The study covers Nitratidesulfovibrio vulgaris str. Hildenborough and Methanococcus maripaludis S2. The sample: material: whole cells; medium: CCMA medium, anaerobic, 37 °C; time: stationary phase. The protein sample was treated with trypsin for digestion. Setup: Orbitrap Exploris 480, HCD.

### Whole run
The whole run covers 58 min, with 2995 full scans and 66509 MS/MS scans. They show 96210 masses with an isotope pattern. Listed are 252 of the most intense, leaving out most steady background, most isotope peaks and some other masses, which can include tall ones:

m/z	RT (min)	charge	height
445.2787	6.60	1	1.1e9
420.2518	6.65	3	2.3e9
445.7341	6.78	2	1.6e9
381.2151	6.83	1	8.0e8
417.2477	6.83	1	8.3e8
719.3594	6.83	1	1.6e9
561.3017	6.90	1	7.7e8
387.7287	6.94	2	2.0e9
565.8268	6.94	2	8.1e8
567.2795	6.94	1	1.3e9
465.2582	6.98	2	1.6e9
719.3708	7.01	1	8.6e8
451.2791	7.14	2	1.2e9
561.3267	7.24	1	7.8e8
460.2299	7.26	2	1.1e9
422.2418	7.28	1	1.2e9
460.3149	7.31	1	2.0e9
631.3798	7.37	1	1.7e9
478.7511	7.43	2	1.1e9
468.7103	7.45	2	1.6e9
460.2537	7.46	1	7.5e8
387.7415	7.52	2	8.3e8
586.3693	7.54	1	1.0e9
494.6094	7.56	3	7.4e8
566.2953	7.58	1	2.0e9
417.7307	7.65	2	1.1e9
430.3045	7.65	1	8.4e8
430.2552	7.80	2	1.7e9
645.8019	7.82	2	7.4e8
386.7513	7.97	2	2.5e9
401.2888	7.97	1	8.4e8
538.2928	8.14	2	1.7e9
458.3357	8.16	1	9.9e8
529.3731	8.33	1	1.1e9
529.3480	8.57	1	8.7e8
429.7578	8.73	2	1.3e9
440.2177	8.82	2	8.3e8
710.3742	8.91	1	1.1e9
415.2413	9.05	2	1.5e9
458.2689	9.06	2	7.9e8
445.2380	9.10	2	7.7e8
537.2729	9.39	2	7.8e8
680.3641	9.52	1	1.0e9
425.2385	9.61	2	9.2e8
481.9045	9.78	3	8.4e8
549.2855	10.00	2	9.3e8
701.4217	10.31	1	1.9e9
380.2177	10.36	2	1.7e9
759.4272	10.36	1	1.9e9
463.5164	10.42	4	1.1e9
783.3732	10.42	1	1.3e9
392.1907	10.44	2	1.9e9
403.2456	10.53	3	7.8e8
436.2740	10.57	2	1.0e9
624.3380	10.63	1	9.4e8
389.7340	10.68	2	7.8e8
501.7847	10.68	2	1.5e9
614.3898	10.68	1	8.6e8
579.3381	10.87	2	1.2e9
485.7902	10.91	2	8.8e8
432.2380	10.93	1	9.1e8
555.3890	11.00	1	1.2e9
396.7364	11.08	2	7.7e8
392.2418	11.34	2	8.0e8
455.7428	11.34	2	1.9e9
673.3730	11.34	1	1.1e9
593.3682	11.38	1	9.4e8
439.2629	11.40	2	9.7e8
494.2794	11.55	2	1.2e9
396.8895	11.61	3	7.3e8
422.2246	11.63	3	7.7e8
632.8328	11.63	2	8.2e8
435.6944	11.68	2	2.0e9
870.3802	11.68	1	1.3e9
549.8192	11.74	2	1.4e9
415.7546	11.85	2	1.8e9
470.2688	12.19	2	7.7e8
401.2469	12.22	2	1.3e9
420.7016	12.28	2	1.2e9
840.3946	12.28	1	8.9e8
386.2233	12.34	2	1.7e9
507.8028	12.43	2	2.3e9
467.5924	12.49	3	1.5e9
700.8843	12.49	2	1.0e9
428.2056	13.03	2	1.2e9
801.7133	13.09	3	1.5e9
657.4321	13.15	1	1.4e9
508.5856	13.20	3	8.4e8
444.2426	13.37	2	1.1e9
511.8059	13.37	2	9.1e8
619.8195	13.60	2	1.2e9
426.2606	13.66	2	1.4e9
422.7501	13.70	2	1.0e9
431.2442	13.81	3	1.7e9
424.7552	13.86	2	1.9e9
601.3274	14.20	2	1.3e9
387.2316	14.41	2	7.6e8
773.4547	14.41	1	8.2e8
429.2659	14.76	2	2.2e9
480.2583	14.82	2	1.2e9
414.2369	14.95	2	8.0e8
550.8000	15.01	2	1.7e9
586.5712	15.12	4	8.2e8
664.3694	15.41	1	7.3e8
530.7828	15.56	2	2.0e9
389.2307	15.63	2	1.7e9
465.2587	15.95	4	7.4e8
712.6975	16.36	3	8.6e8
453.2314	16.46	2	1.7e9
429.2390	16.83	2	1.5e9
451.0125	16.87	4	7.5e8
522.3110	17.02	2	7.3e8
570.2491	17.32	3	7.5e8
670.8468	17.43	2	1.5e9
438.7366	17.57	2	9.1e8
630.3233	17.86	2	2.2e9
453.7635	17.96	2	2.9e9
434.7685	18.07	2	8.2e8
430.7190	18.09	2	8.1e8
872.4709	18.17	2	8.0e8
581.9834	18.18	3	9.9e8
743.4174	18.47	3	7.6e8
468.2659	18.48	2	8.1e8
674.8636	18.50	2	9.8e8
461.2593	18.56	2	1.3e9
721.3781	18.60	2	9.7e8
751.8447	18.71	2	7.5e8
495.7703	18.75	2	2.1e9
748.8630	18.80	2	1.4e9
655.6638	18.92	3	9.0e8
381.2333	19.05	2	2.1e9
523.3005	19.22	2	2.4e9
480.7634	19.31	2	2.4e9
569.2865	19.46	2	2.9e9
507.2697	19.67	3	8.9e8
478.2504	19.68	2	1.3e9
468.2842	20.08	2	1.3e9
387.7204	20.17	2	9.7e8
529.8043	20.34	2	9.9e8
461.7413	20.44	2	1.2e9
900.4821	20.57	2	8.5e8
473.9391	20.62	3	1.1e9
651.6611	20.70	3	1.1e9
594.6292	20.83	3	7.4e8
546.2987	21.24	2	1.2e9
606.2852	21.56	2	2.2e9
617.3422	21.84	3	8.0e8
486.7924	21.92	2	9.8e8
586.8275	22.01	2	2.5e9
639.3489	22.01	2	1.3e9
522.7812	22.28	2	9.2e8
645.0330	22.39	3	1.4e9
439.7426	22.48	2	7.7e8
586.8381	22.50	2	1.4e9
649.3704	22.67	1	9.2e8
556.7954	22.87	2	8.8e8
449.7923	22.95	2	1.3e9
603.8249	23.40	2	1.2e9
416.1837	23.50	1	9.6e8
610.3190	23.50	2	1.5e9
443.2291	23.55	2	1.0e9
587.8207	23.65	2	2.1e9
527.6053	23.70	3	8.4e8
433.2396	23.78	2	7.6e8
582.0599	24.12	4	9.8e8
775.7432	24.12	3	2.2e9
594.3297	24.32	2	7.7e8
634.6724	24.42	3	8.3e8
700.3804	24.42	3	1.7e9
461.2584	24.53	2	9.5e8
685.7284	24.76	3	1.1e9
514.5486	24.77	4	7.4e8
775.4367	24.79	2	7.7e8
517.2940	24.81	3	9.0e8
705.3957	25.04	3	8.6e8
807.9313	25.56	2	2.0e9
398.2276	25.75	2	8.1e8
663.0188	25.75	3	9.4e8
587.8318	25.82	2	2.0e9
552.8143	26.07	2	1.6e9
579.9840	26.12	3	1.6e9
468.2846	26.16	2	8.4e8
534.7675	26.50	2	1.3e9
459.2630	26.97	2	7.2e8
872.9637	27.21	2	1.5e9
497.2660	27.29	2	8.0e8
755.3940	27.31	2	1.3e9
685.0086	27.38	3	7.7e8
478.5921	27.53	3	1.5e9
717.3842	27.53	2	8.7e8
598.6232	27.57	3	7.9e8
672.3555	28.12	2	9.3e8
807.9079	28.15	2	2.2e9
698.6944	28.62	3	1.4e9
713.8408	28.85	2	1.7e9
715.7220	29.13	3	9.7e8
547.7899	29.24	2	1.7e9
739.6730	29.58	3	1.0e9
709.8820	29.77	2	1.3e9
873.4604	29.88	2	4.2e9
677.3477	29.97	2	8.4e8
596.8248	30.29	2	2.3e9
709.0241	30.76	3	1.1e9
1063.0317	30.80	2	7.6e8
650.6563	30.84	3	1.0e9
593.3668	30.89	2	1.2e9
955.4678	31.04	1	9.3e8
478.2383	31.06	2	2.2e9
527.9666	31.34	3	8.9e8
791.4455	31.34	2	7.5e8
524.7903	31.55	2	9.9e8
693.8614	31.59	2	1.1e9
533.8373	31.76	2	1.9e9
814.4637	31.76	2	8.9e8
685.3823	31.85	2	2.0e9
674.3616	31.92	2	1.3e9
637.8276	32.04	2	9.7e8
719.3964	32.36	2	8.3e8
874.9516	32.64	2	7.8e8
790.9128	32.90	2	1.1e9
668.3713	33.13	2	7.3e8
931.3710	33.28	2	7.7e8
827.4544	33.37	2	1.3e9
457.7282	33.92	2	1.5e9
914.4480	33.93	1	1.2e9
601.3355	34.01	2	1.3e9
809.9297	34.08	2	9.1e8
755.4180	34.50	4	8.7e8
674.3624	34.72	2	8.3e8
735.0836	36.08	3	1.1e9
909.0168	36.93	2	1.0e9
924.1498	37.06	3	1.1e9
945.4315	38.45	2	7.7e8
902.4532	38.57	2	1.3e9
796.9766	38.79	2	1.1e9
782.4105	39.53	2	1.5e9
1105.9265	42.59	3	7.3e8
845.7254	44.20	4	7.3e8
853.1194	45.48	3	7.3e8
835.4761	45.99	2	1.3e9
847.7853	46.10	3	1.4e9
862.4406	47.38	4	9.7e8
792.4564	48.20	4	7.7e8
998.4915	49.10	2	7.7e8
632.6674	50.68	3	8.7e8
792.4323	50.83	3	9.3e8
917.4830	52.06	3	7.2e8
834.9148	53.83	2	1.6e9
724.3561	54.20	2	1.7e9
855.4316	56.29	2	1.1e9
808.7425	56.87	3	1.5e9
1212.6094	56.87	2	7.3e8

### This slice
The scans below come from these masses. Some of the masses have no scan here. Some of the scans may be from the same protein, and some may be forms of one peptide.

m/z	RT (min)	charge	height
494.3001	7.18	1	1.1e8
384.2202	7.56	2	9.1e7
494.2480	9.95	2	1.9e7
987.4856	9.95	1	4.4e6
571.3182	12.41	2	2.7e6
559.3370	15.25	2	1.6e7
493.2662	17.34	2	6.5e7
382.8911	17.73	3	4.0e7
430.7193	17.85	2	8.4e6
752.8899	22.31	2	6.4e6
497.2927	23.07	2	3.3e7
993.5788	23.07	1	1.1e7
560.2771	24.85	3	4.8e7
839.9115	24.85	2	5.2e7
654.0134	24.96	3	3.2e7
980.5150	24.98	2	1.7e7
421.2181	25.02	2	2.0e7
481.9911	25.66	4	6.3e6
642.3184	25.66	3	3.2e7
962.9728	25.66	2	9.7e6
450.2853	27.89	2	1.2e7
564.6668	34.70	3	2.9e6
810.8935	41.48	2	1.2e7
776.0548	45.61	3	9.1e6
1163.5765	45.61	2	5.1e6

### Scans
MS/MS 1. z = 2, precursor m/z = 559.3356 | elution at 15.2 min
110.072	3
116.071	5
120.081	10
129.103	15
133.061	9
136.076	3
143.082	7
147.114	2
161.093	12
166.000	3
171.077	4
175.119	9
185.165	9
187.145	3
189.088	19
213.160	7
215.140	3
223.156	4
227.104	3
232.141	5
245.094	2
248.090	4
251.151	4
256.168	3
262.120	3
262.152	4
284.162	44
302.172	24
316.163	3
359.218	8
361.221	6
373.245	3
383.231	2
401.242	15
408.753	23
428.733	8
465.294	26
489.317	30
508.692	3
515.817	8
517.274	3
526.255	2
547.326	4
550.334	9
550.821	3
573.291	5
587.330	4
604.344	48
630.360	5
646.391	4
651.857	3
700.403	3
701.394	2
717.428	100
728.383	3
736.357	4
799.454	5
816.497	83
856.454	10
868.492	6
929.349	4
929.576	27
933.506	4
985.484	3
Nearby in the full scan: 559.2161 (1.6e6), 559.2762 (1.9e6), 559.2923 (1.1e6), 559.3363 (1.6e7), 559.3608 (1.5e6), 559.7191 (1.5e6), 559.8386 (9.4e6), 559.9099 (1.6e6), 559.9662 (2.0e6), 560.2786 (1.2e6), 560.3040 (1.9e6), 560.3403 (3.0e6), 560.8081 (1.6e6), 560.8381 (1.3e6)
Candidates, best first:
1. STIVLDKVSR [0.99]
Protein: ABC transporter, ATP-binding protein (DVU_3161, Q725I8, Nitratidesulfovibrio vulgaris)
Matched peaks: 161.093 -> a2 | 171.077 -> b2-H2O | 175.119 -> y1 | 185.165 -> int(IV-CO) | 187.145 -> int(TI-CO) | 189.088 -> b2 | 213.160 -> int(IV) | 215.140 -> int(TI) | 262.152 -> y2 | 284.162 -> b3-H2O | 302.172 -> b3 | 359.218 -> y6^2 | 361.221 -> y3 | 373.245 -> a4 | 383.231 -> b4-H2O | 401.242 -> b4 | 408.753 -> y7^2 | 465.294 -> y8^2 | 489.317 -> y4 | 515.817 -> y9^2 | 550.334 -> precursor-H2O^2 | 550.821 -> precursor-NH3^2 | 604.344 -> y5 | 700.403 -> y6-NH3 | 717.428 -> y6 | 816.497 -> y7 | 929.576 -> y8

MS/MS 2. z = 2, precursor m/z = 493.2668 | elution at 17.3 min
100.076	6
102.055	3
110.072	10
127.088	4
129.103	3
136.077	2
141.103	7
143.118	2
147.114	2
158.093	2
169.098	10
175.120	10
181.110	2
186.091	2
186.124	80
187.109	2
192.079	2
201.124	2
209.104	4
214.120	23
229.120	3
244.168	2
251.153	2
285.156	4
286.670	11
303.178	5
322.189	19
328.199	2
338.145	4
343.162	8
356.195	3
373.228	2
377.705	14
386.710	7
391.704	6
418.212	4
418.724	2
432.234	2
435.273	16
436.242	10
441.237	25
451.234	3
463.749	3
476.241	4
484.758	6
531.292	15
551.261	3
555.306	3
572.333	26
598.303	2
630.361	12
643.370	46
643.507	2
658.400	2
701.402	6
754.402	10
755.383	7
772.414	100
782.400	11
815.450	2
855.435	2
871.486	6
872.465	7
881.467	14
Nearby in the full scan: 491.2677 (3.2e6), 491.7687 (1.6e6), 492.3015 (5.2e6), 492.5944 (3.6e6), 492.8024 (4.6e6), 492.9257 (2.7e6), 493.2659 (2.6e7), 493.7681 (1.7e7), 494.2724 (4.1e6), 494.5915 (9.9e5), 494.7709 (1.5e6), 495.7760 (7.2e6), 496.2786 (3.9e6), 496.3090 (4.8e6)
Candidates, best first:
1. NVEAHLFR [0.99]
Protein: Uncharacterized protein (DVU_1604, Q72BN1, Nitratidesulfovibrio vulgaris)
Matched peaks: 102.055 -> Imm-E | 110.072 -> Imm-H | 158.093 -> y1-NH3 | 175.120 -> y1 | 181.110 -> int(AH-CO) | 186.124 -> a2 | 201.124 -> int(VE-CO) | 209.104 -> int(AH) | 214.120 -> b2 | 229.120 -> int(VE) | 251.153 -> int(HL) | 286.670 -> y4^2 | 322.189 -> y2 | 338.145 -> int(EAH) | 343.162 -> b3 | 377.705 -> y6-H2O^2 | 386.710 -> y6^2 | 435.273 -> y3 | 436.242 -> y7^2 | 451.234 -> int(EAHL) | 484.758 -> precursor-NH3^2 | 551.261 -> b5 | 555.306 -> y4-NH3 | 572.333 -> y4 | 643.370 -> y5 | 754.402 -> y6-H2O | 755.383 -> y6-NH3 | 772.414 -> y6 | 871.486 -> y7

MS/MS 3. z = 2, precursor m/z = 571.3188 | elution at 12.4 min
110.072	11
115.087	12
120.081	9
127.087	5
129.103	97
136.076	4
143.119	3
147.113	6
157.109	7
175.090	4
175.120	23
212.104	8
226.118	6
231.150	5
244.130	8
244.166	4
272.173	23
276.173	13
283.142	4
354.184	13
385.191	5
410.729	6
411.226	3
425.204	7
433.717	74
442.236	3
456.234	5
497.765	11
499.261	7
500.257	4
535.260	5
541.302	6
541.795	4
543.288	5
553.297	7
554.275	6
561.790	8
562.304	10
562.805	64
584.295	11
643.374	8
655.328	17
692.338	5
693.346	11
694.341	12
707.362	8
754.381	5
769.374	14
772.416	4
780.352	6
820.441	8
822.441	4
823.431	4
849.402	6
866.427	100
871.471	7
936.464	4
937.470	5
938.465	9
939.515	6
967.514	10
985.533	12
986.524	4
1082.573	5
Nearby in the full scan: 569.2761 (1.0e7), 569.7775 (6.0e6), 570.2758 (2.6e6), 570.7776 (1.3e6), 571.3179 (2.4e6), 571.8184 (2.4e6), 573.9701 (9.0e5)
Against scan 2, this peptide measures about 156.10 Da heavier. Shared peaks include that scan's y1, y5, y6 and y7. Shifted by that mass: that scan's b3 to 499.261 (b4 here), b5 to 707.362 (b6 here).
Candidates, best first:
1. RNVEAHLFR [0.99]
Protein: Uncharacterized protein (DVU_1604, Q72BN1, Nitratidesulfovibrio vulgaris)
Matched peaks: 110.072 -> Imm-H | 120.081 -> Imm-F | 157.109 -> y1-H2O | 175.120 -> y1 | 354.184 -> b6^2 | 410.729 -> b7^2 | 499.261 -> b4 | 562.304 -> precursor-H2O^2 | 562.805 -> precursor-NH3^2 | 643.374 -> y5 | 707.362 -> b6 | 772.416 -> y6 | 820.441 -> b7 | 871.471 -> y7 | 939.515 -> a8 | 967.514 -> b8 | 985.533 -> y8

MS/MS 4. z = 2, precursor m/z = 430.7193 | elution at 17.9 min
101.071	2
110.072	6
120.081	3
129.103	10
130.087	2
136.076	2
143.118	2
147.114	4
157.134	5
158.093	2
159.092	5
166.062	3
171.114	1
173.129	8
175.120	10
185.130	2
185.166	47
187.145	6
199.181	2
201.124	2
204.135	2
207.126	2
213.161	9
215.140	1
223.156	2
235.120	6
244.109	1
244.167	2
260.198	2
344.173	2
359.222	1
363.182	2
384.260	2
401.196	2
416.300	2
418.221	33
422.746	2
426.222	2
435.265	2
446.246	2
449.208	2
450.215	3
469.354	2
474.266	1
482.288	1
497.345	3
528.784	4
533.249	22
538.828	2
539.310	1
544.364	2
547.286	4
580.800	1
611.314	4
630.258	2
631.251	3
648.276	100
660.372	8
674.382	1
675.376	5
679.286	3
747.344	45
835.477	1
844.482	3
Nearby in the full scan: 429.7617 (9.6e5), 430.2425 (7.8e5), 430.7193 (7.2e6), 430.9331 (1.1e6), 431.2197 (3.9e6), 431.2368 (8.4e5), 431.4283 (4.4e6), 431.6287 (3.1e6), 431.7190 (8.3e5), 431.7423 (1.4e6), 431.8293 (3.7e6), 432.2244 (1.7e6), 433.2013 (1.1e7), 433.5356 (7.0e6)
Candidates, best first:
1. IVDDGWR [0.99]
Protein: ABC transporter, ATP-binding protein (DVU_3161, Q725I8, Nitratidesulfovibrio vulgaris)
Matched peaks: 158.093 -> y1-NH3 | 159.092 -> Imm-W | 175.120 -> y1 | 185.166 -> a2 | 213.161 -> b2 | 244.109 -> int(GW) | 344.173 -> y2-NH3 | 401.196 -> y3-NH3 | 418.221 -> y3 | 533.249 -> y4 | 631.251 -> y5-NH3 | 648.276 -> y5 | 747.344 -> y6

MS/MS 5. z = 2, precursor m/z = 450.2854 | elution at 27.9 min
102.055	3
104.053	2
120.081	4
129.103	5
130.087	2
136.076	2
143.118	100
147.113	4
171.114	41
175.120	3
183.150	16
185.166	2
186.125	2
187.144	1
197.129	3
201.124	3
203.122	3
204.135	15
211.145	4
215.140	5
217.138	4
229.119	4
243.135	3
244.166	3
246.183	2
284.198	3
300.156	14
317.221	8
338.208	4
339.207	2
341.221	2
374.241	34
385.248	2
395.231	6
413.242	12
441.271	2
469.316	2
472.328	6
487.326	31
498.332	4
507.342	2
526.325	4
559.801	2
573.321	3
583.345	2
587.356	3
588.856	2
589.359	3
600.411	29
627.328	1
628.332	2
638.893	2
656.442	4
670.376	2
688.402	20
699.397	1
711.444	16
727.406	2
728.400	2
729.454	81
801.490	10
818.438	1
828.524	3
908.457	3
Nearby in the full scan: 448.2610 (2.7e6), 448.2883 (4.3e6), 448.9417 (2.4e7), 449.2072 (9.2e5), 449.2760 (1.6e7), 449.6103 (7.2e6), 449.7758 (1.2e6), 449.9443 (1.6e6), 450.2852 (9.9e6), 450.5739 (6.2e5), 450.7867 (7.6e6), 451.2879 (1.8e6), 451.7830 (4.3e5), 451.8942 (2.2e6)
Candidates, best first:
1. AVEILGLGK [0.99]
Protein: ABC transporter, ATP-binding protein (DVU_3161, Q725I8, Nitratidesulfovibrio vulgaris)
Matched peaks: 102.055 -> Imm-E | 129.103 -> y1-H2O | 130.087 -> y1-NH3 | 143.118 -> a2 | 147.113 -> y1 | 171.114 -> b2 | 186.125 -> y2-H2O | 201.124 -> int(VE-CO) | 204.135 -> y2 | 215.140 -> int(EI-CO) | 229.119 -> int(VE) | 243.135 -> int(EI) | 244.166 -> y5^2 | 284.198 -> int(ILG) | 300.156 -> b3 | 317.221 -> y3 | 341.221 -> int(LGLG) | 374.241 -> y4 | 385.248 -> a4 | 395.231 -> b4-H2O | 413.242 -> b4 | 487.326 -> y5 | 498.332 -> a5 | 526.325 -> b5 | 583.345 -> b6 | 600.411 -> y6 | 711.444 -> y7-H2O | 729.454 -> y7 | 828.524 -> y8

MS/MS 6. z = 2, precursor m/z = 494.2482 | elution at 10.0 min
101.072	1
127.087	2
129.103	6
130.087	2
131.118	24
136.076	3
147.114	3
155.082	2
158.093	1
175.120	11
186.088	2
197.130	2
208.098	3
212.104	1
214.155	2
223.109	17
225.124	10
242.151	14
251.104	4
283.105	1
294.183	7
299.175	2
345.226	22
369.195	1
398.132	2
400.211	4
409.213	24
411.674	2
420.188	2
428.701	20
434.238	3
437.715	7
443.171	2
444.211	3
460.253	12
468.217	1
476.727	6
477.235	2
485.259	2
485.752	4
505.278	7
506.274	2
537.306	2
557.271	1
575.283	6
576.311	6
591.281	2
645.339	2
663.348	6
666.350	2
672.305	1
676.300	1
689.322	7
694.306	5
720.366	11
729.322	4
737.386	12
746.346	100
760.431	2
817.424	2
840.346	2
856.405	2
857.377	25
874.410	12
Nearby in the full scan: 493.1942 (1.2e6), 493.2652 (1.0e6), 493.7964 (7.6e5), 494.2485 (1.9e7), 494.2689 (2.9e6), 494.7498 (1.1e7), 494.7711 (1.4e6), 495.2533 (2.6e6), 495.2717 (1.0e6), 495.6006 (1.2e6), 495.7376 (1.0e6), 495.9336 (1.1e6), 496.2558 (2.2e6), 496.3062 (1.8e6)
Candidates, best first:
1. LQGNDDGIR [0.99]
Protein: ABC transporter, ATP-binding protein (DVU_3161, Q725I8, Nitratidesulfovibrio vulgaris)
Matched peaks: 101.072 -> Imm-Q | 158.093 -> y1-NH3 | 175.120 -> y1 | 186.088 -> int(QG) | 214.155 -> a2 | 225.124 -> b2-NH3 | 242.151 -> b2 | 299.175 -> b3 | 345.226 -> y3 | 428.701 -> y8-H2O^2 | 460.253 -> y4 | 557.271 -> y5-H2O | 575.283 -> y5 | 689.322 -> y6 | 729.322 -> y7-NH3 | 746.346 -> y7 | 857.377 -> y8-NH3 | 874.410 -> y8

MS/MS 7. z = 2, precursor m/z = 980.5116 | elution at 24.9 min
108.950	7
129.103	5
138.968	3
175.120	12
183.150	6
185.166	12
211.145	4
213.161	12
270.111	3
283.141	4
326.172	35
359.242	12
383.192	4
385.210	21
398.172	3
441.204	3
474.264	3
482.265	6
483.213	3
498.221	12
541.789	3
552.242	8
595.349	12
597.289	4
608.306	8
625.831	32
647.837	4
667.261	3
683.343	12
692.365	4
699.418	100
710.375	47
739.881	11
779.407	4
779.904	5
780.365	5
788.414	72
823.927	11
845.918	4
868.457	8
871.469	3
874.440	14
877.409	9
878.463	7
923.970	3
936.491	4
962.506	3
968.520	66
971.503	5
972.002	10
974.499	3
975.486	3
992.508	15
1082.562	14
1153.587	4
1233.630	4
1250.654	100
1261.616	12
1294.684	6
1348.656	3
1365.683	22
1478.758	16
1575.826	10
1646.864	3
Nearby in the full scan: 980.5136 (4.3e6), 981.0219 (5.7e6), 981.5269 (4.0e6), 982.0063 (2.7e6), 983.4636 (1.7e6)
Candidates, best first:
1. LVGDPIDPANPGDPKDALR [0.99]
Protein: Uncharacterized protein (DVU_1604, Q72BN1, Nitratidesulfovibrio vulgaris)
Matched peaks: 175.120 -> y1 | 183.150 -> int(PI-CO) | 185.166 -> a2 | 211.145 -> int(PI) | 213.161 -> b2 | 270.111 -> int(GDP) | 283.141 -> int(PAN) | 326.172 -> int(DPI) | 359.242 -> y3 | 383.192 -> int(GDPI) | 385.210 -> b4 | 441.204 -> int(DPID) | 474.264 -> y4 | 482.265 -> b5 | 541.789 -> y10^2 | 552.242 -> int(PANPGD) | 595.349 -> b6 | 608.306 -> int(PIDPAN) | 625.831 -> y12^2 | 683.343 -> y13^2 | 692.365 -> b7-H2O | 699.418 -> y6 | 710.375 -> b7 | 739.881 -> y14^2 | 779.407 -> y15-H2O^2 | 779.904 -> y15-NH3^2 | 788.414 -> y15^2 | 845.918 -> y16^2 | 871.469 -> y8 | 874.440 -> y17^2 | 878.463 -> b9 | 923.970 -> y18^2 | 968.520 -> y9 | 971.503 -> precursor-H2O^2 | 972.002 -> precursor-NH3^2 | 974.499 -> b10-H2O | 975.486 -> b10-NH3 | 992.508 -> b10 | 1082.562 -> y10 | 1153.587 -> y11 | 1233.630 -> y12-NH3 | 1250.654 -> y12 | 1261.616 -> b13 | 1348.656 -> y13-NH3 | 1365.683 -> y13 | 1478.758 -> y14 | 1575.826 -> y15

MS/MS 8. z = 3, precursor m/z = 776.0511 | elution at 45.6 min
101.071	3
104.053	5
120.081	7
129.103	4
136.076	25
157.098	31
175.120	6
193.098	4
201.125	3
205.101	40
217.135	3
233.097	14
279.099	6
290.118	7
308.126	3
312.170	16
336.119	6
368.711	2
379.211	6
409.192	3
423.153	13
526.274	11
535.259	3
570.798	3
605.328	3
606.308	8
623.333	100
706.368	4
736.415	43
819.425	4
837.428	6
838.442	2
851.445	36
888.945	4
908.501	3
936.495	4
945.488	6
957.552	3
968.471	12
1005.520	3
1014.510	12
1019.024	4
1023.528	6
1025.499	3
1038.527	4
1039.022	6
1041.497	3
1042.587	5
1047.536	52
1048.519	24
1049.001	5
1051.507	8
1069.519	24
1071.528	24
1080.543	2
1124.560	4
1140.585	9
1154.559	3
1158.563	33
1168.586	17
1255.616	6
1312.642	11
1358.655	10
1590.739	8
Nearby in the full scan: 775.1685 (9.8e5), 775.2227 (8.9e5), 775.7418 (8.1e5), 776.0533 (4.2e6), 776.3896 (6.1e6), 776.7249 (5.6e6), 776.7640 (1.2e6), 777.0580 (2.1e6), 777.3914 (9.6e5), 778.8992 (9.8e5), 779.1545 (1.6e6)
Candidates, best first:
1. TMGFIRFDTVSGYDLPFGFR [0.99]
Protein: Uncharacterized protein (DVU_1604, Q72BN1, Nitratidesulfovibrio vulgaris)
Matched peaks: 104.053 -> Imm-M | 120.081 -> Imm-F | 136.076 -> Imm-Y | 175.120 -> y1 | 201.125 -> int(TV) | 205.101 -> a2 | 233.097 -> b2 | 279.099 -> int(YD) | 290.118 -> b3 | 308.126 -> int(SGY) | 312.170 -> y5^2 | 336.119 -> int(GYD) | 368.711 -> y6^2 | 379.211 -> y3 | 423.153 -> int(SGYD) | 526.274 -> y4 | 535.259 -> b9^2 | 606.308 -> y5-NH3 | 623.333 -> y5 | 706.368 -> b6 | 736.415 -> y6 | 851.445 -> y7 | 888.945 -> y15^2 | 945.488 -> y16^2 | 968.471 -> b8 | 1014.510 -> y8 | 1019.024 -> y17^2 | 1038.527 -> y18-H2O^2 | 1039.022 -> y18-NH3^2 | 1047.536 -> y18^2 | 1051.507 -> b9-H2O | 1069.519 -> b9 | 1071.528 -> y9 | 1140.585 -> a10 | 1158.563 -> y10 | 1168.586 -> b10 | 1255.616 -> b11 | 1312.642 -> b12 | 1590.739 -> b14

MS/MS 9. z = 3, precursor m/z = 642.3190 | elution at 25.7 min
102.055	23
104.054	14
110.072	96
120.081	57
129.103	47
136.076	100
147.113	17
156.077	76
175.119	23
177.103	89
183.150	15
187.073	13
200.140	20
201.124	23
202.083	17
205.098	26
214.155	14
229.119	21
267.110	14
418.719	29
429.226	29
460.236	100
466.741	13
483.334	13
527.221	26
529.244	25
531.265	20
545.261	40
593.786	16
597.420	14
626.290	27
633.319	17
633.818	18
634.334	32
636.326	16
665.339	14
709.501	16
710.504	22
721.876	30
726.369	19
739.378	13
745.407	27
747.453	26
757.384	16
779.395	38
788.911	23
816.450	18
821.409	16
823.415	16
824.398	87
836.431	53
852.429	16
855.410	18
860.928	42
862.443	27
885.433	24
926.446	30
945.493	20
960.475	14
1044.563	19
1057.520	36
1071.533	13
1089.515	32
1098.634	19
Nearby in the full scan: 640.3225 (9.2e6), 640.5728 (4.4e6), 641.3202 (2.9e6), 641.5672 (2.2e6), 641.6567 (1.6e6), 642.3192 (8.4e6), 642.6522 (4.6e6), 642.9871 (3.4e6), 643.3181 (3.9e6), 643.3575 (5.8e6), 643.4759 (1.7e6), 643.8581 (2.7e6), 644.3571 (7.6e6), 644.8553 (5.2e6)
Candidates, best first:
1. GFYDLARHEPLVNEQH [0.99]
Protein: Uncharacterized protein (DVU_1604, Q72BN1, Nitratidesulfovibrio vulgaris)
Matched peaks: 102.055 -> Imm-E | 110.072 -> Imm-H | 120.081 -> Imm-F | 136.076 -> Imm-Y | 156.077 -> y1 | 177.103 -> a2 | 201.124 -> int(DL-CO) | 205.098 -> b2 | 229.119 -> int(DL) | 267.110 -> y2-NH3 | 418.719 -> y7^2 | 527.221 -> y4 | 545.261 -> b9^2 | 593.786 -> b10^2 | 626.290 -> y5 | 665.339 -> y11^2 | 721.876 -> y12^2 | 739.378 -> y6 | 779.395 -> y13^2 | 821.409 -> b14^2 | 823.415 -> b7 | 836.431 -> y7 | 860.928 -> y14^2 | 885.433 -> b15^2 | 960.475 -> b8 | 1089.515 -> b9

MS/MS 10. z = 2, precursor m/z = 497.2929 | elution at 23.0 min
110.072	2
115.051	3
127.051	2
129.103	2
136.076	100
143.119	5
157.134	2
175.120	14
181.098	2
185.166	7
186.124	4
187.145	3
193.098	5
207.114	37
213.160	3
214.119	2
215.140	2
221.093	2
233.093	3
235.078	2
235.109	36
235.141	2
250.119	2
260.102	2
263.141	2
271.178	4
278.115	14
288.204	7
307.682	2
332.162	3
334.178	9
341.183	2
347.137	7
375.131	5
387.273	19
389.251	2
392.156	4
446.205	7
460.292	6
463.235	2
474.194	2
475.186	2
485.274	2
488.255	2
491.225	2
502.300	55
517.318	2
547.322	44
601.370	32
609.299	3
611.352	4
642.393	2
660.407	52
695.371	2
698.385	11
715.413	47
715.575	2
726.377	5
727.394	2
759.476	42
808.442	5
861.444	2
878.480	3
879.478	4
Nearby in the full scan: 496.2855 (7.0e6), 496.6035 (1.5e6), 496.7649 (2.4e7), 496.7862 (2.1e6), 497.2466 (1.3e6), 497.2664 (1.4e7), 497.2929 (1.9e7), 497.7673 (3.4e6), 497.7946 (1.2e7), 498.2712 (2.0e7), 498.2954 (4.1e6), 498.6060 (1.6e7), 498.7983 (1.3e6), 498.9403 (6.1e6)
Candidates, best first:
1. AYVISATIR [0.99]
Protein: Uncharacterized protein (DVU_1604, Q72BN1, Nitratidesulfovibrio vulgaris)
Matched peaks: 136.076 -> Imm-Y | 175.120 -> y1 | 185.166 -> int(VI-CO) | 187.145 -> int(TI-CO) | 207.114 -> a2 | 213.160 -> int(VI) | 215.140 -> int(TI) | 235.109 -> b2 | 263.141 -> int(YV) | 271.178 -> y2-NH3 | 288.204 -> y2 | 334.178 -> b3 | 389.251 -> y3 | 460.292 -> y4 | 547.322 -> y5 | 642.393 -> y6-H2O | 660.407 -> y6 | 759.476 -> y7
Probable co-eluting peptide: GGYNVDVLR [z=2] - 115.051 -> b2 | 278.115 -> b3 | 387.273 -> y3 | 392.156 -> b4 | 491.225 -> b5 | 502.300 -> y4 | 601.370 -> y5 | 715.413 -> y6 | 878.480 -> y7

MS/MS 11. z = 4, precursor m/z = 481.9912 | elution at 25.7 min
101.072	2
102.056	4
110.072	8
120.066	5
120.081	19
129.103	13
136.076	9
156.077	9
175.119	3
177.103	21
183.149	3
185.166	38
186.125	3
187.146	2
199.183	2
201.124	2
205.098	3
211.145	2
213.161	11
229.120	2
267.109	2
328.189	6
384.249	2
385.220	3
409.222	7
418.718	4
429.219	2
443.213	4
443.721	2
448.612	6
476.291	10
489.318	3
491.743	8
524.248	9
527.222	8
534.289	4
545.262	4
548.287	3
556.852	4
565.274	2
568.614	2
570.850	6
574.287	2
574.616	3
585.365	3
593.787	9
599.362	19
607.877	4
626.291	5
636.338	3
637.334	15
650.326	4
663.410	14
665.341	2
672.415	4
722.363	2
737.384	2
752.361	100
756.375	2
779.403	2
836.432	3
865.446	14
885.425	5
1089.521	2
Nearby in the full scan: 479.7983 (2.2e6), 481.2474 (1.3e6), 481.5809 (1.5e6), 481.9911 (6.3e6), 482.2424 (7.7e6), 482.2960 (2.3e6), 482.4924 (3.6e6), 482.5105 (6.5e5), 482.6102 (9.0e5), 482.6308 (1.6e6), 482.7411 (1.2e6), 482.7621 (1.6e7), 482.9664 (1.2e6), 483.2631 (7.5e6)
Same neutral mass as scan 9, at another charge and at about the same time. The peaks in common include scan 9's b10^2, y1, y4, y5, y7, y7^2, y11^2 and y13^2.
Candidates, best first:
1. GFYDLARHEPLVNEQH [0.99]
Protein: Uncharacterized protein (DVU_1604, Q72BN1, Nitratidesulfovibrio vulgaris)
Matched peaks: 101.072 -> Imm-Q | 102.056 -> Imm-E | 110.072 -> Imm-H | 120.081 -> Imm-F | 136.076 -> Imm-Y | 156.077 -> y1 | 177.103 -> a2 | 205.098 -> b2 | 267.109 -> y2-NH3 | 418.718 -> y7^2 | 527.222 -> y4 | 545.262 -> b9^2 | 574.287 -> y14^3 | 574.616 -> y14^3 13C | 593.787 -> b10^2 | 626.291 -> y5 | 650.326 -> b11^2 | 665.341 -> y11^2 | 779.403 -> y13^2 | 836.432 -> y7 | 1089.521 -> b9
Probable co-eluting peptide: VIDLDAYR [z=2] - 175.119 -> y1 | 213.161 -> b2 | 328.189 -> b3 | 409.222 -> y3 | 524.248 -> y4 | 637.334 -> y5 | 752.361 -> y6 | 865.446 -> y7

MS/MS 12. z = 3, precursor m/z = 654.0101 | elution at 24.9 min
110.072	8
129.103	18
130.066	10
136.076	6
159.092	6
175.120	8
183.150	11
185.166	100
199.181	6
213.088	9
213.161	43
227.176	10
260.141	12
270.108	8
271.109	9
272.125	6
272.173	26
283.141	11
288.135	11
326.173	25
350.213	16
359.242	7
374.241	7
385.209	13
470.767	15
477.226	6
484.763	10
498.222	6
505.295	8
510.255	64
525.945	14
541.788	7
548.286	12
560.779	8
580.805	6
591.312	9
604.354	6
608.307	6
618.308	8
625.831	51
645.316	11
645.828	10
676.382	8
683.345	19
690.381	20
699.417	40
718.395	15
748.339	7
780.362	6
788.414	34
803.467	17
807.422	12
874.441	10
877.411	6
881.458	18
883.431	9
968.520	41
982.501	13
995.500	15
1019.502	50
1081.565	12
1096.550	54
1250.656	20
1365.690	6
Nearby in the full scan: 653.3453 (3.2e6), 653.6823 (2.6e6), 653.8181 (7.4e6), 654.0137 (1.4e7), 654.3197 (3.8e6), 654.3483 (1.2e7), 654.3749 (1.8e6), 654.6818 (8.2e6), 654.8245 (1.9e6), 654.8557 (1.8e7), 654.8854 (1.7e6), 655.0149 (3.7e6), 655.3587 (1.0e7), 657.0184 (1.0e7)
The same neutral mass as scan 7, in a different charge state and at about the same time. The peaks in common include scan 7's y9, y10^2, y12, y12^2, y13, y13^2, y15^2 and y17^2.
Candidates, best first:
1. LVGDPIDPANPGDPKDALR [0.99]
Protein: Uncharacterized protein (DVU_1604, Q72BN1, Nitratidesulfovibrio vulgaris)
Matched peaks: 175.120 -> y1 | 185.166 -> a2 | 213.088 -> int(DP) | 213.161 -> b2 | 270.108 -> int(GDP) | 272.125 -> int(VGD) | 283.141 -> int(PAN) | 326.173 -> int(DPI) | 350.213 -> y6^2 | 359.242 -> y3 | 385.209 -> b4 | 484.763 -> y9^2 | 541.788 -> y10^2 | 608.307 -> int(PIDPAN) | 625.831 -> y12^2 | 683.345 -> y13^2 | 699.417 -> y6 | 788.414 -> y15^2 | 807.422 -> b8 | 874.441 -> y17^2 | 968.520 -> y9 | 1250.656 -> y12 | 1365.690 -> y13

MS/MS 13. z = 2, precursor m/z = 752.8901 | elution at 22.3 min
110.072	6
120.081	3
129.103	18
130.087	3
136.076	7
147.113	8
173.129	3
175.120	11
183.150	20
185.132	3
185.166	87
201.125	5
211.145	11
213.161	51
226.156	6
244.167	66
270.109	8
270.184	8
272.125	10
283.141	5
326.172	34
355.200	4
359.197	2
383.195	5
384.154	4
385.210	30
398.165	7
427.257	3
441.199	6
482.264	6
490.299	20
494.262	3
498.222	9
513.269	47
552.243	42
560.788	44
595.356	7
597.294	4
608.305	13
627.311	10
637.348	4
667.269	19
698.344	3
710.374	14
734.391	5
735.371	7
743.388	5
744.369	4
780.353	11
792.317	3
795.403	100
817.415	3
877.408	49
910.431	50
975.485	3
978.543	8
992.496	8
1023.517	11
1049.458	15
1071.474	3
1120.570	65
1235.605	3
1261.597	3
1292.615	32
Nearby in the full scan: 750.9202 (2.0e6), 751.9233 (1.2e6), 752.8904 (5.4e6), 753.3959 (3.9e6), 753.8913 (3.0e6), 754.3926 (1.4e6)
Relative to scan 12, the neutral mass is about 455.24 Da lighter. Shared peaks include scan 12's b2 and b4. Shifted by that mass, divided by the ion's charge: scan 12's y9 to 513.269 (y5 here), y12 to 795.403 (y8 here), y13 to 910.431 (y9 here), y15^2 to 560.788 (y11^2 here).
Candidates, best first:
1. LVGDPIDPANPGDPK [0.99]
Protein: Uncharacterized protein (DVU_1604, Q72BN1, Nitratidesulfovibrio vulgaris)
Matched peaks: 129.103 -> y1-H2O | 130.087 -> y1-NH3 | 147.113 -> y1 | 183.150 -> int(PI-CO) | 185.166 -> a2 | 211.145 -> int(PI) | 213.161 -> b2 | 226.156 -> y2-H2O | 244.167 -> y2 | 270.109 -> int(GDP) | 270.184 -> b3 | 272.125 -> int(VGD) | 283.141 -> int(PAN) | 326.172 -> int(DPI) | 359.197 -> y3 | 383.195 -> int(GDPI) | 384.154 -> int(NPGD) | 385.210 -> b4 | 441.199 -> int(DPID) | 482.264 -> b5 | 494.262 -> int(PIDPA) | 513.269 -> y5 | 552.243 -> int(PANPGD) | 560.788 -> y11^2 | 608.305 -> int(PIDPAN) | 627.311 -> y6 | 698.344 -> y7 | 710.374 -> b7 | 744.369 -> precursor-NH3^2 | 795.403 -> y8 | 910.431 -> y9 | 975.485 -> b10-NH3 | 1023.517 -> y10 | 1120.570 -> y11 | 1235.605 -> y12 | 1261.597 -> b13 | 1292.615 -> y13

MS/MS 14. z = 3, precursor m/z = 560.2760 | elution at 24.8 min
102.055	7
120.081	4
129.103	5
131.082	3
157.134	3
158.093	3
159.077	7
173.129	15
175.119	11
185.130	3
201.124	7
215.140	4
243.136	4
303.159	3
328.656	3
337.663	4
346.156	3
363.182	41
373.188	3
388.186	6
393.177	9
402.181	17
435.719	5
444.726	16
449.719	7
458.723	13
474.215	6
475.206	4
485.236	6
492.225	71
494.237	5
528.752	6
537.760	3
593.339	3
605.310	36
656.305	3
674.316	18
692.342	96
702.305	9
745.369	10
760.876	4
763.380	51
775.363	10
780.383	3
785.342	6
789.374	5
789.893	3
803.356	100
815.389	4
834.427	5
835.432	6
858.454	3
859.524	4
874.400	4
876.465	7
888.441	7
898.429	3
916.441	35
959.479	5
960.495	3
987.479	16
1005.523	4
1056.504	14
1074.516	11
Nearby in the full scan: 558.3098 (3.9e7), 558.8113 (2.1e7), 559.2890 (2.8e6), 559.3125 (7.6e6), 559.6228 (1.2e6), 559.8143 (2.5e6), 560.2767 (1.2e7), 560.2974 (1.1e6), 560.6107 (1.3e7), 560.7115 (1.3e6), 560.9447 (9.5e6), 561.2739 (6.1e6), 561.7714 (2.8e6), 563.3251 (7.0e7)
Candidates, best first:
1. TGTREEELASLEGMR [0.99]
Protein: Uncharacterized protein (DVU_1604, Q72BN1, Nitratidesulfovibrio vulgaris)
Matched peaks: 102.055 -> Imm-E | 131.082 -> a2 | 157.134 -> int(LA-CO) | 158.093 -> y1-NH3 | 159.077 -> b2 | 173.129 -> int(SL-CO) | 175.119 -> y1 | 185.130 -> int(LA) | 201.124 -> int(SL) | 215.140 -> int(EL-CO) | 243.136 -> int(EL) | 303.159 -> y5^2 | 328.656 -> b6-H2O^2 | 337.663 -> b6^2 | 346.156 -> y3-NH3 | 363.182 -> y3 | 373.188 -> y7-H2O^2 | 393.177 -> b7-H2O^2 | 402.181 -> b7^2 | 449.719 -> b8-H2O^2 | 458.723 -> b8^2 | 474.215 -> y4-H2O | 485.236 -> b9-H2O^2 | 492.225 -> y4 | 528.752 -> b10-H2O^2 | 537.760 -> b10^2 | 605.310 -> y5 | 656.305 -> b6-H2O | 674.316 -> b6 | 692.342 -> y6 | 745.369 -> y7-H2O | 760.876 -> y13^2 | 763.380 -> y7 | 775.363 -> a7 | 780.383 -> y14-H2O^2 | 785.342 -> b7-H2O | 803.356 -> b7 | 858.454 -> y8-H2O | 876.465 -> y8 | 888.441 -> a8 | 898.429 -> b8-H2O | 916.441 -> b8 | 959.479 -> a9 | 987.479 -> b9 | 1056.504 -> b10-H2O | 1074.516 -> b10

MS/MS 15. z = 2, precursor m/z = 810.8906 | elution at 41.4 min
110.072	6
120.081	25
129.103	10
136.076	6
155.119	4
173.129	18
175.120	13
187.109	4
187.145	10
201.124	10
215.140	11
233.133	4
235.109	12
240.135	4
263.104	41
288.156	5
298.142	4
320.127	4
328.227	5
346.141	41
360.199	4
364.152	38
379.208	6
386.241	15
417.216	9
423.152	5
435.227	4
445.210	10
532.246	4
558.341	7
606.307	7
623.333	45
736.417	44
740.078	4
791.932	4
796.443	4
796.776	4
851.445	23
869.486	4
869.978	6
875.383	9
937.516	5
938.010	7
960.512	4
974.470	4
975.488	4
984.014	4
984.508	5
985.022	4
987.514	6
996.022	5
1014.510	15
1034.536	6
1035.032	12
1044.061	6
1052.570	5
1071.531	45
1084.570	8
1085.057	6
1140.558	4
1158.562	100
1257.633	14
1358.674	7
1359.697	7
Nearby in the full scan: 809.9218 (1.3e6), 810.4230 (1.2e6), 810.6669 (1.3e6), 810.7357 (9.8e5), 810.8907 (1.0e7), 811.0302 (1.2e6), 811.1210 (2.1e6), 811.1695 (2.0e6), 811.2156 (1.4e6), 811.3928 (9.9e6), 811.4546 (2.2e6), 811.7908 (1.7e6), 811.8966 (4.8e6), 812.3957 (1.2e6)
Relative to scan 8, the neutral mass is about 705.36 Da lighter. The peaks in common include scan 8's y1, y3, y5, y6, y7, y8, y9 and y10. Moved by the same mass: that scan's b8 to 263.104 (b2 here), b9 to 364.152 (b3 here).
Candidates, best first:
1. FDTVSGYDLPFGFR [0.99]
Protein: Uncharacterized protein (DVU_1604, Q72BN1, Nitratidesulfovibrio vulgaris)
Matched peaks: 120.081 -> Imm-F | 136.076 -> Imm-Y | 173.129 -> int(TV-CO) | 175.120 -> y1 | 187.109 -> int(VS) | 201.124 -> int(TV) | 235.109 -> a2 | 263.104 -> b2 | 288.156 -> int(TVS) | 346.141 -> b3-H2O | 364.152 -> b3 | 379.208 -> y3 | 417.216 -> y7-H2O^2 | 423.152 -> int(SGYD) | 445.210 -> b4-H2O | 532.246 -> b5-H2O | 606.307 -> y5-NH3 | 623.333 -> y5 | 736.417 -> y6 | 851.445 -> y7 | 1014.510 -> y8 | 1071.531 -> y9 | 1140.558 -> y10-H2O | 1158.562 -> y10 | 1257.633 -> y11 | 1358.674 -> y12

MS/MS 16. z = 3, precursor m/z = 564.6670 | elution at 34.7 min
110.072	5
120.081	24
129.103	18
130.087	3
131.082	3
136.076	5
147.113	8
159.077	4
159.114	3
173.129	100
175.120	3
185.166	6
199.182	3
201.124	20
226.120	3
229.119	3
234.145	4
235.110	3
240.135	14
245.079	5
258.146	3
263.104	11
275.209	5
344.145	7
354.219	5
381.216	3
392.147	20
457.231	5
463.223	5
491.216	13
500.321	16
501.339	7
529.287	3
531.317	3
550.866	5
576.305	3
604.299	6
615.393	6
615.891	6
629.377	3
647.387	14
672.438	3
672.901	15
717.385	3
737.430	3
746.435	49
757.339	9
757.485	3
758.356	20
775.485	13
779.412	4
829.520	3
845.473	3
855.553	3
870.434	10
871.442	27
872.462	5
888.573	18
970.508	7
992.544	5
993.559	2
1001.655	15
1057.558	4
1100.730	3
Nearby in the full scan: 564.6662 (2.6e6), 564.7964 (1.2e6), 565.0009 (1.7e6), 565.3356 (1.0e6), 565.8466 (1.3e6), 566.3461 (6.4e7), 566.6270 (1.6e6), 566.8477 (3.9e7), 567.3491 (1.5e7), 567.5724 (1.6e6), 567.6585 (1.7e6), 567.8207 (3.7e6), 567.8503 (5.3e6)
Candidates, best first:
1. SLFDEVILKFPQKK [0.99]
Protein: Conserved hypothetical archaeal protein (MMP1025, Q6LYG6, Methanococcus maripaludis)
Matched peaks: 120.081 -> Imm-F | 129.103 -> y1-H2O | 130.087 -> y1-NH3 | 147.113 -> y1 | 173.129 -> a2 | 201.124 -> b2 | 226.120 -> int(PQ) | 229.119 -> int(EV) | 235.110 -> int(FD-CO) | 245.079 -> int(DE) | 263.104 -> int(FD) | 275.209 -> y2 | 344.145 -> int(DEV) | 392.147 -> int(FDE) | 457.231 -> int(DEVI) | 463.223 -> b4 | 491.216 -> int(FDEV) | 500.321 -> y4 | 550.866 -> y9^2 | 615.393 -> y10^2 | 615.891 -> y10^2 13C | 647.387 -> y5 | 672.901 -> y11^2 | 737.430 -> y12-H2O^2 | 746.435 -> y12^2 | 775.485 -> y6 | 888.573 -> y7 | 1001.655 -> y8 | 1100.730 -> y9

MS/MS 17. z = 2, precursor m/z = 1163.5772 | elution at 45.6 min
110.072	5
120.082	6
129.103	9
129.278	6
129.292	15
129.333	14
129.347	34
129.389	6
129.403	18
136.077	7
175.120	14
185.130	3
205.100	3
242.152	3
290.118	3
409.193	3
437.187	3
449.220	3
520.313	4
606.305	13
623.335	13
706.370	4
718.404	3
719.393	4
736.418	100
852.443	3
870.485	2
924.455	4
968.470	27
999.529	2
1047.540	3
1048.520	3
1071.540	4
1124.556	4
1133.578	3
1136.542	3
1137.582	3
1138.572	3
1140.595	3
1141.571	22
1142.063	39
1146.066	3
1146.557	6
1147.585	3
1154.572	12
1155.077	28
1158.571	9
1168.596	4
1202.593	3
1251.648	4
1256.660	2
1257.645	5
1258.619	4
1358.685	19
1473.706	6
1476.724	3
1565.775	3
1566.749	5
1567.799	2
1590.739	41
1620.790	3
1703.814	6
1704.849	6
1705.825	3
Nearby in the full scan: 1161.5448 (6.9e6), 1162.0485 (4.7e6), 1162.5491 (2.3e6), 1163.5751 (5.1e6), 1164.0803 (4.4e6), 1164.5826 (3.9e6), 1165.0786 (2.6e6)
The same neutral mass as scan 8, at another charge and at about the same time. The peaks in common include scan 8's b10, b14, y1, y5, y6, y9, y10 and y18^2.
Candidates, best first:
1. TMGFIRFDTVSGYDLPFGFR [0.99]
Protein: Uncharacterized protein (DVU_1604, Q72BN1, Nitratidesulfovibrio vulgaris)
Matched peaks: 120.082 -> Imm-F | 136.077 -> Imm-Y | 175.120 -> y1 | 205.100 -> a2 | 290.118 -> b3 | 409.193 -> a4 | 437.187 -> b4 | 449.220 -> int(PFGF) | 606.305 -> y5-NH3 | 623.335 -> y5 | 706.370 -> b6 | 719.393 -> y6-NH3 | 736.418 -> y6 | 968.470 -> b8 | 1047.540 -> y18^2 | 1071.540 -> y9 | 1140.595 -> a10 | 1154.572 -> precursor-H2O^2 | 1155.077 -> precursor-NH3^2 | 1158.571 -> y10 | 1168.596 -> b10 | 1257.645 -> y11 | 1358.685 -> y12 | 1473.706 -> y13 | 1590.739 -> b14 | 1620.790 -> y14 | 1703.814 -> b15

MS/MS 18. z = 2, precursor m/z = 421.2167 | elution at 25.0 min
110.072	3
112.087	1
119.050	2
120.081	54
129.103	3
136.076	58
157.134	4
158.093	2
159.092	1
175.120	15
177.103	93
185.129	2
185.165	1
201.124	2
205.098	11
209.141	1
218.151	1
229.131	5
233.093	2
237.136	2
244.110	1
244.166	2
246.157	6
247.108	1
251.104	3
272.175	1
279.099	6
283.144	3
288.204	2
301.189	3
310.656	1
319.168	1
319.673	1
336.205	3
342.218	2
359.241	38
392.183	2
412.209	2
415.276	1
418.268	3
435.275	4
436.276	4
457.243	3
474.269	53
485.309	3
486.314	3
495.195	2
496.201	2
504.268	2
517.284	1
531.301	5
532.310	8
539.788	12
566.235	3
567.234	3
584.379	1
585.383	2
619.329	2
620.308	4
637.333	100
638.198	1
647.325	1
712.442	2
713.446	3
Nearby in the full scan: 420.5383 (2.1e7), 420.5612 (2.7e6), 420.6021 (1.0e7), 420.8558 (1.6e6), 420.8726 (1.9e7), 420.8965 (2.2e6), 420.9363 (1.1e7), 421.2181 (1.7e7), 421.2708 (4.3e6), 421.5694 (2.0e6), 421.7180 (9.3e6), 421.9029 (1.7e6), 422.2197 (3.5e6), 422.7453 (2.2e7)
Candidates, best first:
1. GFYDLAR [0.99]
Protein: Uncharacterized protein (DVU_1604, Q72BN1, Nitratidesulfovibrio vulgaris)
Matched peaks: 112.087 -> Imm-R-NH3 | 120.081 -> Imm-F | 136.076 -> Imm-Y | 157.134 -> int(LA-CO) | 158.093 -> y1-NH3 | 175.120 -> y1 | 177.103 -> a2 | 185.129 -> int(LA) | 205.098 -> b2 | 229.131 -> y2-NH3 | 246.157 -> y2 | 251.104 -> int(YD-CO) | 279.099 -> int(YD) | 310.656 -> y5-NH3^2 | 319.168 -> y5^2 | 342.218 -> y3-NH3 | 359.241 -> y3 | 392.183 -> int(YDL) | 412.209 -> precursor-H2O^2 | 457.243 -> y4-NH3 | 474.269 -> y4 | 620.308 -> y5-NH3 | 637.333 -> y5
Probable co-eluting peptide: HVVVIGAVALGPK [z=3] - 237.136 -> b2 | 244.166 -> y2 | 301.189 -> y3 | 336.205 -> b3 | 435.275 -> b4 | 485.309 -> y5 | 584.379 -> y6 | 712.442 -> y8

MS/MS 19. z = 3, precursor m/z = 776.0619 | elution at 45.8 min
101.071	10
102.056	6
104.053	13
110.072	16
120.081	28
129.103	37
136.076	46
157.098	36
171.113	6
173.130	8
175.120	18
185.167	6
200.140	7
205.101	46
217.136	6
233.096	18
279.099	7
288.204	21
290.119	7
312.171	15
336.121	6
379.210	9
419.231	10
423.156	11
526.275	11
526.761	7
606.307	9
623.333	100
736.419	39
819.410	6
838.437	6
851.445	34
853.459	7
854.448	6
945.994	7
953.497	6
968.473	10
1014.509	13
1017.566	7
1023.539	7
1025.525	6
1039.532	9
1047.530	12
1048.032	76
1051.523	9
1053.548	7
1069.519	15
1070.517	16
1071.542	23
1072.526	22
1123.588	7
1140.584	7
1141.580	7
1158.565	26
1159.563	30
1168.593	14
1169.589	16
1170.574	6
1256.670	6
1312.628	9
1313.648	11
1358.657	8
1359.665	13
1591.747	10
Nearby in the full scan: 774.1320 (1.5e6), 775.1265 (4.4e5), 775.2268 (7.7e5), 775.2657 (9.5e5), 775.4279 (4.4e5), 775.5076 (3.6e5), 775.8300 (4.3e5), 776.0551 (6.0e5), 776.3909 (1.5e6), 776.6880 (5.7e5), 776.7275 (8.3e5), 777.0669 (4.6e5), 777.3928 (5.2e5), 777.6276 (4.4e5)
Same neutral mass as scan 17, at another charge and at about the same time. Recurring here: that scan's b8, b10, y1, y5, y6, y9, y10 and y18^2.
Candidates, best first:
1. TMGFIRFDTVSGYDLPFGFR [0.90]
Protein: Uncharacterized protein (DVU_1604, Q72BN1, Nitratidesulfovibrio vulgaris)
Matched peaks: 104.053 -> Imm-M | 120.081 -> Imm-F | 136.076 -> Imm-Y | 175.120 -> y1 | 205.101 -> a2 | 233.096 -> b2 | 279.099 -> int(YD) | 290.119 -> b3 | 312.171 -> y5^2 | 336.121 -> int(GYD) | 379.210 -> y3 | 423.156 -> int(SGYD) | 526.275 -> y4 | 606.307 -> y5-NH3 | 623.333 -> y5 | 736.419 -> y6 | 851.445 -> y7 | 968.473 -> b8 | 1014.509 -> y8 | 1047.530 -> y18^2 | 1069.519 -> b9 | 1070.517 -> b9 13C | 1071.542 -> y9 | 1158.565 -> y10 | 1159.563 -> y10 13C | 1168.593 -> b10 | 1169.589 -> b10 13C | 1312.628 -> b12

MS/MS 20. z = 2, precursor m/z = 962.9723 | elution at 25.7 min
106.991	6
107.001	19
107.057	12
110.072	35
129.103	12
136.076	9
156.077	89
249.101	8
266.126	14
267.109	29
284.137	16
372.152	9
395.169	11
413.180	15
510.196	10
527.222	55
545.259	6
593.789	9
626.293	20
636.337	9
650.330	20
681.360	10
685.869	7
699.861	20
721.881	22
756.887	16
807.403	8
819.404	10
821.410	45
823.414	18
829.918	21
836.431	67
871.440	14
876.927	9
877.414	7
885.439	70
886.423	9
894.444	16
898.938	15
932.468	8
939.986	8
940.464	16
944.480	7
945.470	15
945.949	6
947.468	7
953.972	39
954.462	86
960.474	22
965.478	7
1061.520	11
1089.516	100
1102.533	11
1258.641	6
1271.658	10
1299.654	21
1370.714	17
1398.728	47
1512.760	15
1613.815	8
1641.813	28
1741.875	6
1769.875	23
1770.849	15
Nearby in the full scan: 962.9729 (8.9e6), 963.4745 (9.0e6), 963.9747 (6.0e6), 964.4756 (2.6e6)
The same neutral mass as scan 9, at another charge and at about the same time. Recurring here: that scan's b10^2, b14^2, b15^2, y1, y4, y5, y7 and y12^2.
Candidates, best first:
1. GFYDLARHEPLVNEQH [0.99]
Protein: Uncharacterized protein (DVU_1604, Q72BN1, Nitratidesulfovibrio vulgaris)
Matched peaks: 110.072 -> Imm-H | 136.076 -> Imm-Y | 156.077 -> y1 | 266.126 -> y2-H2O | 267.109 -> y2-NH3 | 284.137 -> y2 | 372.152 -> int(NEQ) | 395.169 -> y3-H2O | 413.180 -> y3 | 510.196 -> y4-NH3 | 527.222 -> y4 | 545.259 -> b9^2 | 593.789 -> b10^2 | 626.293 -> y5 | 650.330 -> b11^2 | 681.360 -> int(PLVNEQ) | 699.861 -> b12^2 | 721.881 -> y12^2 | 756.887 -> b13^2 | 819.404 -> y7-NH3 | 821.410 -> b14^2 | 823.414 -> b7 | 836.431 -> y7 | 876.927 -> b15-NH3^2 | 885.439 -> b15^2 | 947.468 -> y8-H2O | 953.972 -> precursor-H2O^2 | 954.462 -> precursor-NH3^2 | 960.474 -> b8 | 965.478 -> y8 | 1061.520 -> a9 | 1089.516 -> b9 | 1102.533 -> y9 | 1258.641 -> y10 | 1271.658 -> a11 | 1299.654 -> b11 | 1398.728 -> b12 | 1512.760 -> b13 | 1613.815 -> a14 | 1641.813 -> b14 | 1741.875 -> a15 | 1769.875 -> b15

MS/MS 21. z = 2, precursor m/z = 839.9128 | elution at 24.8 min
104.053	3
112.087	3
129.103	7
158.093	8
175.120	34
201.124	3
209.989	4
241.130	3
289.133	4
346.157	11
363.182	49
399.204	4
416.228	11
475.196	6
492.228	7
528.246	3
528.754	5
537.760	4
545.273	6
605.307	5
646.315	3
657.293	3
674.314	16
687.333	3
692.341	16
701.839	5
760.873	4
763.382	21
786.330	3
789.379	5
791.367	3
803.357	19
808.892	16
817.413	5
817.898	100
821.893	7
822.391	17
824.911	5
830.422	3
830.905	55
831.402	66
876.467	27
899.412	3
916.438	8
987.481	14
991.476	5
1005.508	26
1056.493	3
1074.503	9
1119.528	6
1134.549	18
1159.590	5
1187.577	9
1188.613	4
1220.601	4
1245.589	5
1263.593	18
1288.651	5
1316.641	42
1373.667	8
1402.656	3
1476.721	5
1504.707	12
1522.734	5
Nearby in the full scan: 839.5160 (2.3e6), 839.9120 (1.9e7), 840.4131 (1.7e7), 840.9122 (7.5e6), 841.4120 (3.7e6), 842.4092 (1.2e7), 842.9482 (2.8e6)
The same neutral mass as scan 14, in a different charge state and at about the same time. Shared peaks include that scan's y1, y3, y4, y5, y6, y7, y8 and y13^2.
Candidates, best first:
1. TGTREEELASLEGMR [0.99]
Protein: Uncharacterized protein (DVU_1604, Q72BN1, Nitratidesulfovibrio vulgaris)
Matched peaks: 104.053 -> Imm-M | 112.087 -> Imm-R-NH3 | 158.093 -> y1-NH3 | 175.120 -> y1 | 201.124 -> int(SL) | 289.133 -> y2-NH3 | 346.157 -> y3-NH3 | 363.182 -> y3 | 399.204 -> b4-NH3 | 416.228 -> b4 | 475.196 -> y4-NH3 | 492.228 -> y4 | 528.246 -> b5-NH3 | 528.754 -> b10-H2O^2 | 537.760 -> b10^2 | 545.273 -> b5 | 605.307 -> y5 | 646.315 -> a6 | 657.293 -> b6-NH3 | 674.314 -> b6 | 687.333 -> b13^2 | 692.341 -> y6 | 701.839 -> y12-NH3^2 | 760.873 -> y13^2 | 763.382 -> y7 | 786.330 -> b7-NH3 | 789.379 -> y14^2 | 803.357 -> b7 | 830.905 -> precursor-H2O^2 | 831.402 -> precursor-NH3^2 | 876.467 -> y8 | 899.412 -> b8-NH3 | 916.438 -> b8 | 987.481 -> b9 | 1005.508 -> y9 | 1056.493 -> b10-H2O | 1074.503 -> b10 | 1134.549 -> y10 | 1245.589 -> y11-H2O | 1263.593 -> y11 | 1288.651 -> a12 | 1316.641 -> b12 | 1373.667 -> b13 | 1402.656 -> y12-NH3 | 1504.707 -> b14

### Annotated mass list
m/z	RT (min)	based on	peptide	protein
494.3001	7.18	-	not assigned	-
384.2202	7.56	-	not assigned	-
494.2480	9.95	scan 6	LQGNDDGIR	ABC transporter, ATP-binding protein (Q725I8)
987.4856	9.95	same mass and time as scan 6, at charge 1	LQGNDDGIR	ABC transporter, ATP-binding protein (Q725I8)
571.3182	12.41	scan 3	RNVEAHLFR	Uncharacterized protein (Q72BN1)
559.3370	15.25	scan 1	STIVLDKVSR	ABC transporter, ATP-binding protein (Q725I8)
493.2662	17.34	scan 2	NVEAHLFR	Uncharacterized protein (Q72BN1)
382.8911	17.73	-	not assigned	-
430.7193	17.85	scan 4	IVDDGWR	ABC transporter, ATP-binding protein (Q725I8)
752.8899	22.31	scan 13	LVGDPIDPANPGDPK	Uncharacterized protein (Q72BN1)
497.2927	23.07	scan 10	AYVISATIR	Uncharacterized protein (Q72BN1)
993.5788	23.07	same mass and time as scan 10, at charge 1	AYVISATIR	Uncharacterized protein (Q72BN1)
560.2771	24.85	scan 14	TGTREEELASLEGMR	Uncharacterized protein (Q72BN1)
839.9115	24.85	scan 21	TGTREEELASLEGMR	Uncharacterized protein (Q72BN1)
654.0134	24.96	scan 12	LVGDPIDPANPGDPKDALR	Uncharacterized protein (Q72BN1)
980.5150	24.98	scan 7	LVGDPIDPANPGDPKDALR	Uncharacterized protein (Q72BN1)
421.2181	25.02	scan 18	GFYDLAR	Uncharacterized protein (Q72BN1)
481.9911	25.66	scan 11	GFYDLARHEPLVNEQH	Uncharacterized protein (Q72BN1)
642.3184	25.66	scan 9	GFYDLARHEPLVNEQH	Uncharacterized protein (Q72BN1)
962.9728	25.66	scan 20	GFYDLARHEPLVNEQH	Uncharacterized protein (Q72BN1)
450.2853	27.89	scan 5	AVEILGLGK	ABC transporter, ATP-binding protein (Q725I8)
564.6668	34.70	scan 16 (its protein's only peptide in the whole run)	SLFDEVILKFPQKK	Conserved hypothetical archaeal protein (Q6LYG6) (rests on one peptide)
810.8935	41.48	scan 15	FDTVSGYDLPFGFR	Uncharacterized protein (Q72BN1)
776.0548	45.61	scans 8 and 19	TMGFIRFDTVSGYDLPFGFR	Uncharacterized protein (Q72BN1)
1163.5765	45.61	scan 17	TMGFIRFDTVSGYDLPFGFR	Uncharacterized protein (Q72BN1)

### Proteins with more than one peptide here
- Scans 1, 4, 5 and 6: 4 peptides of ABC transporter, ATP-binding protein (DVU_3161, Q725I8, Nitratidesulfovibrio vulgaris). These scans cover residues 2-11, 117-125, 244-252 and 280-286 of its 349 residues.
- Scans 2, 3, 7, 8, 9, 10, 11, 12, 13, 14, 15, 17, 18, 19, 20 and 21: 10 peptides of Uncharacterized protein (DVU_1604, Q72BN1, Nitratidesulfovibrio vulgaris). These scans cover residues 48-56, 62-104 and 157-192 of its 192 residues.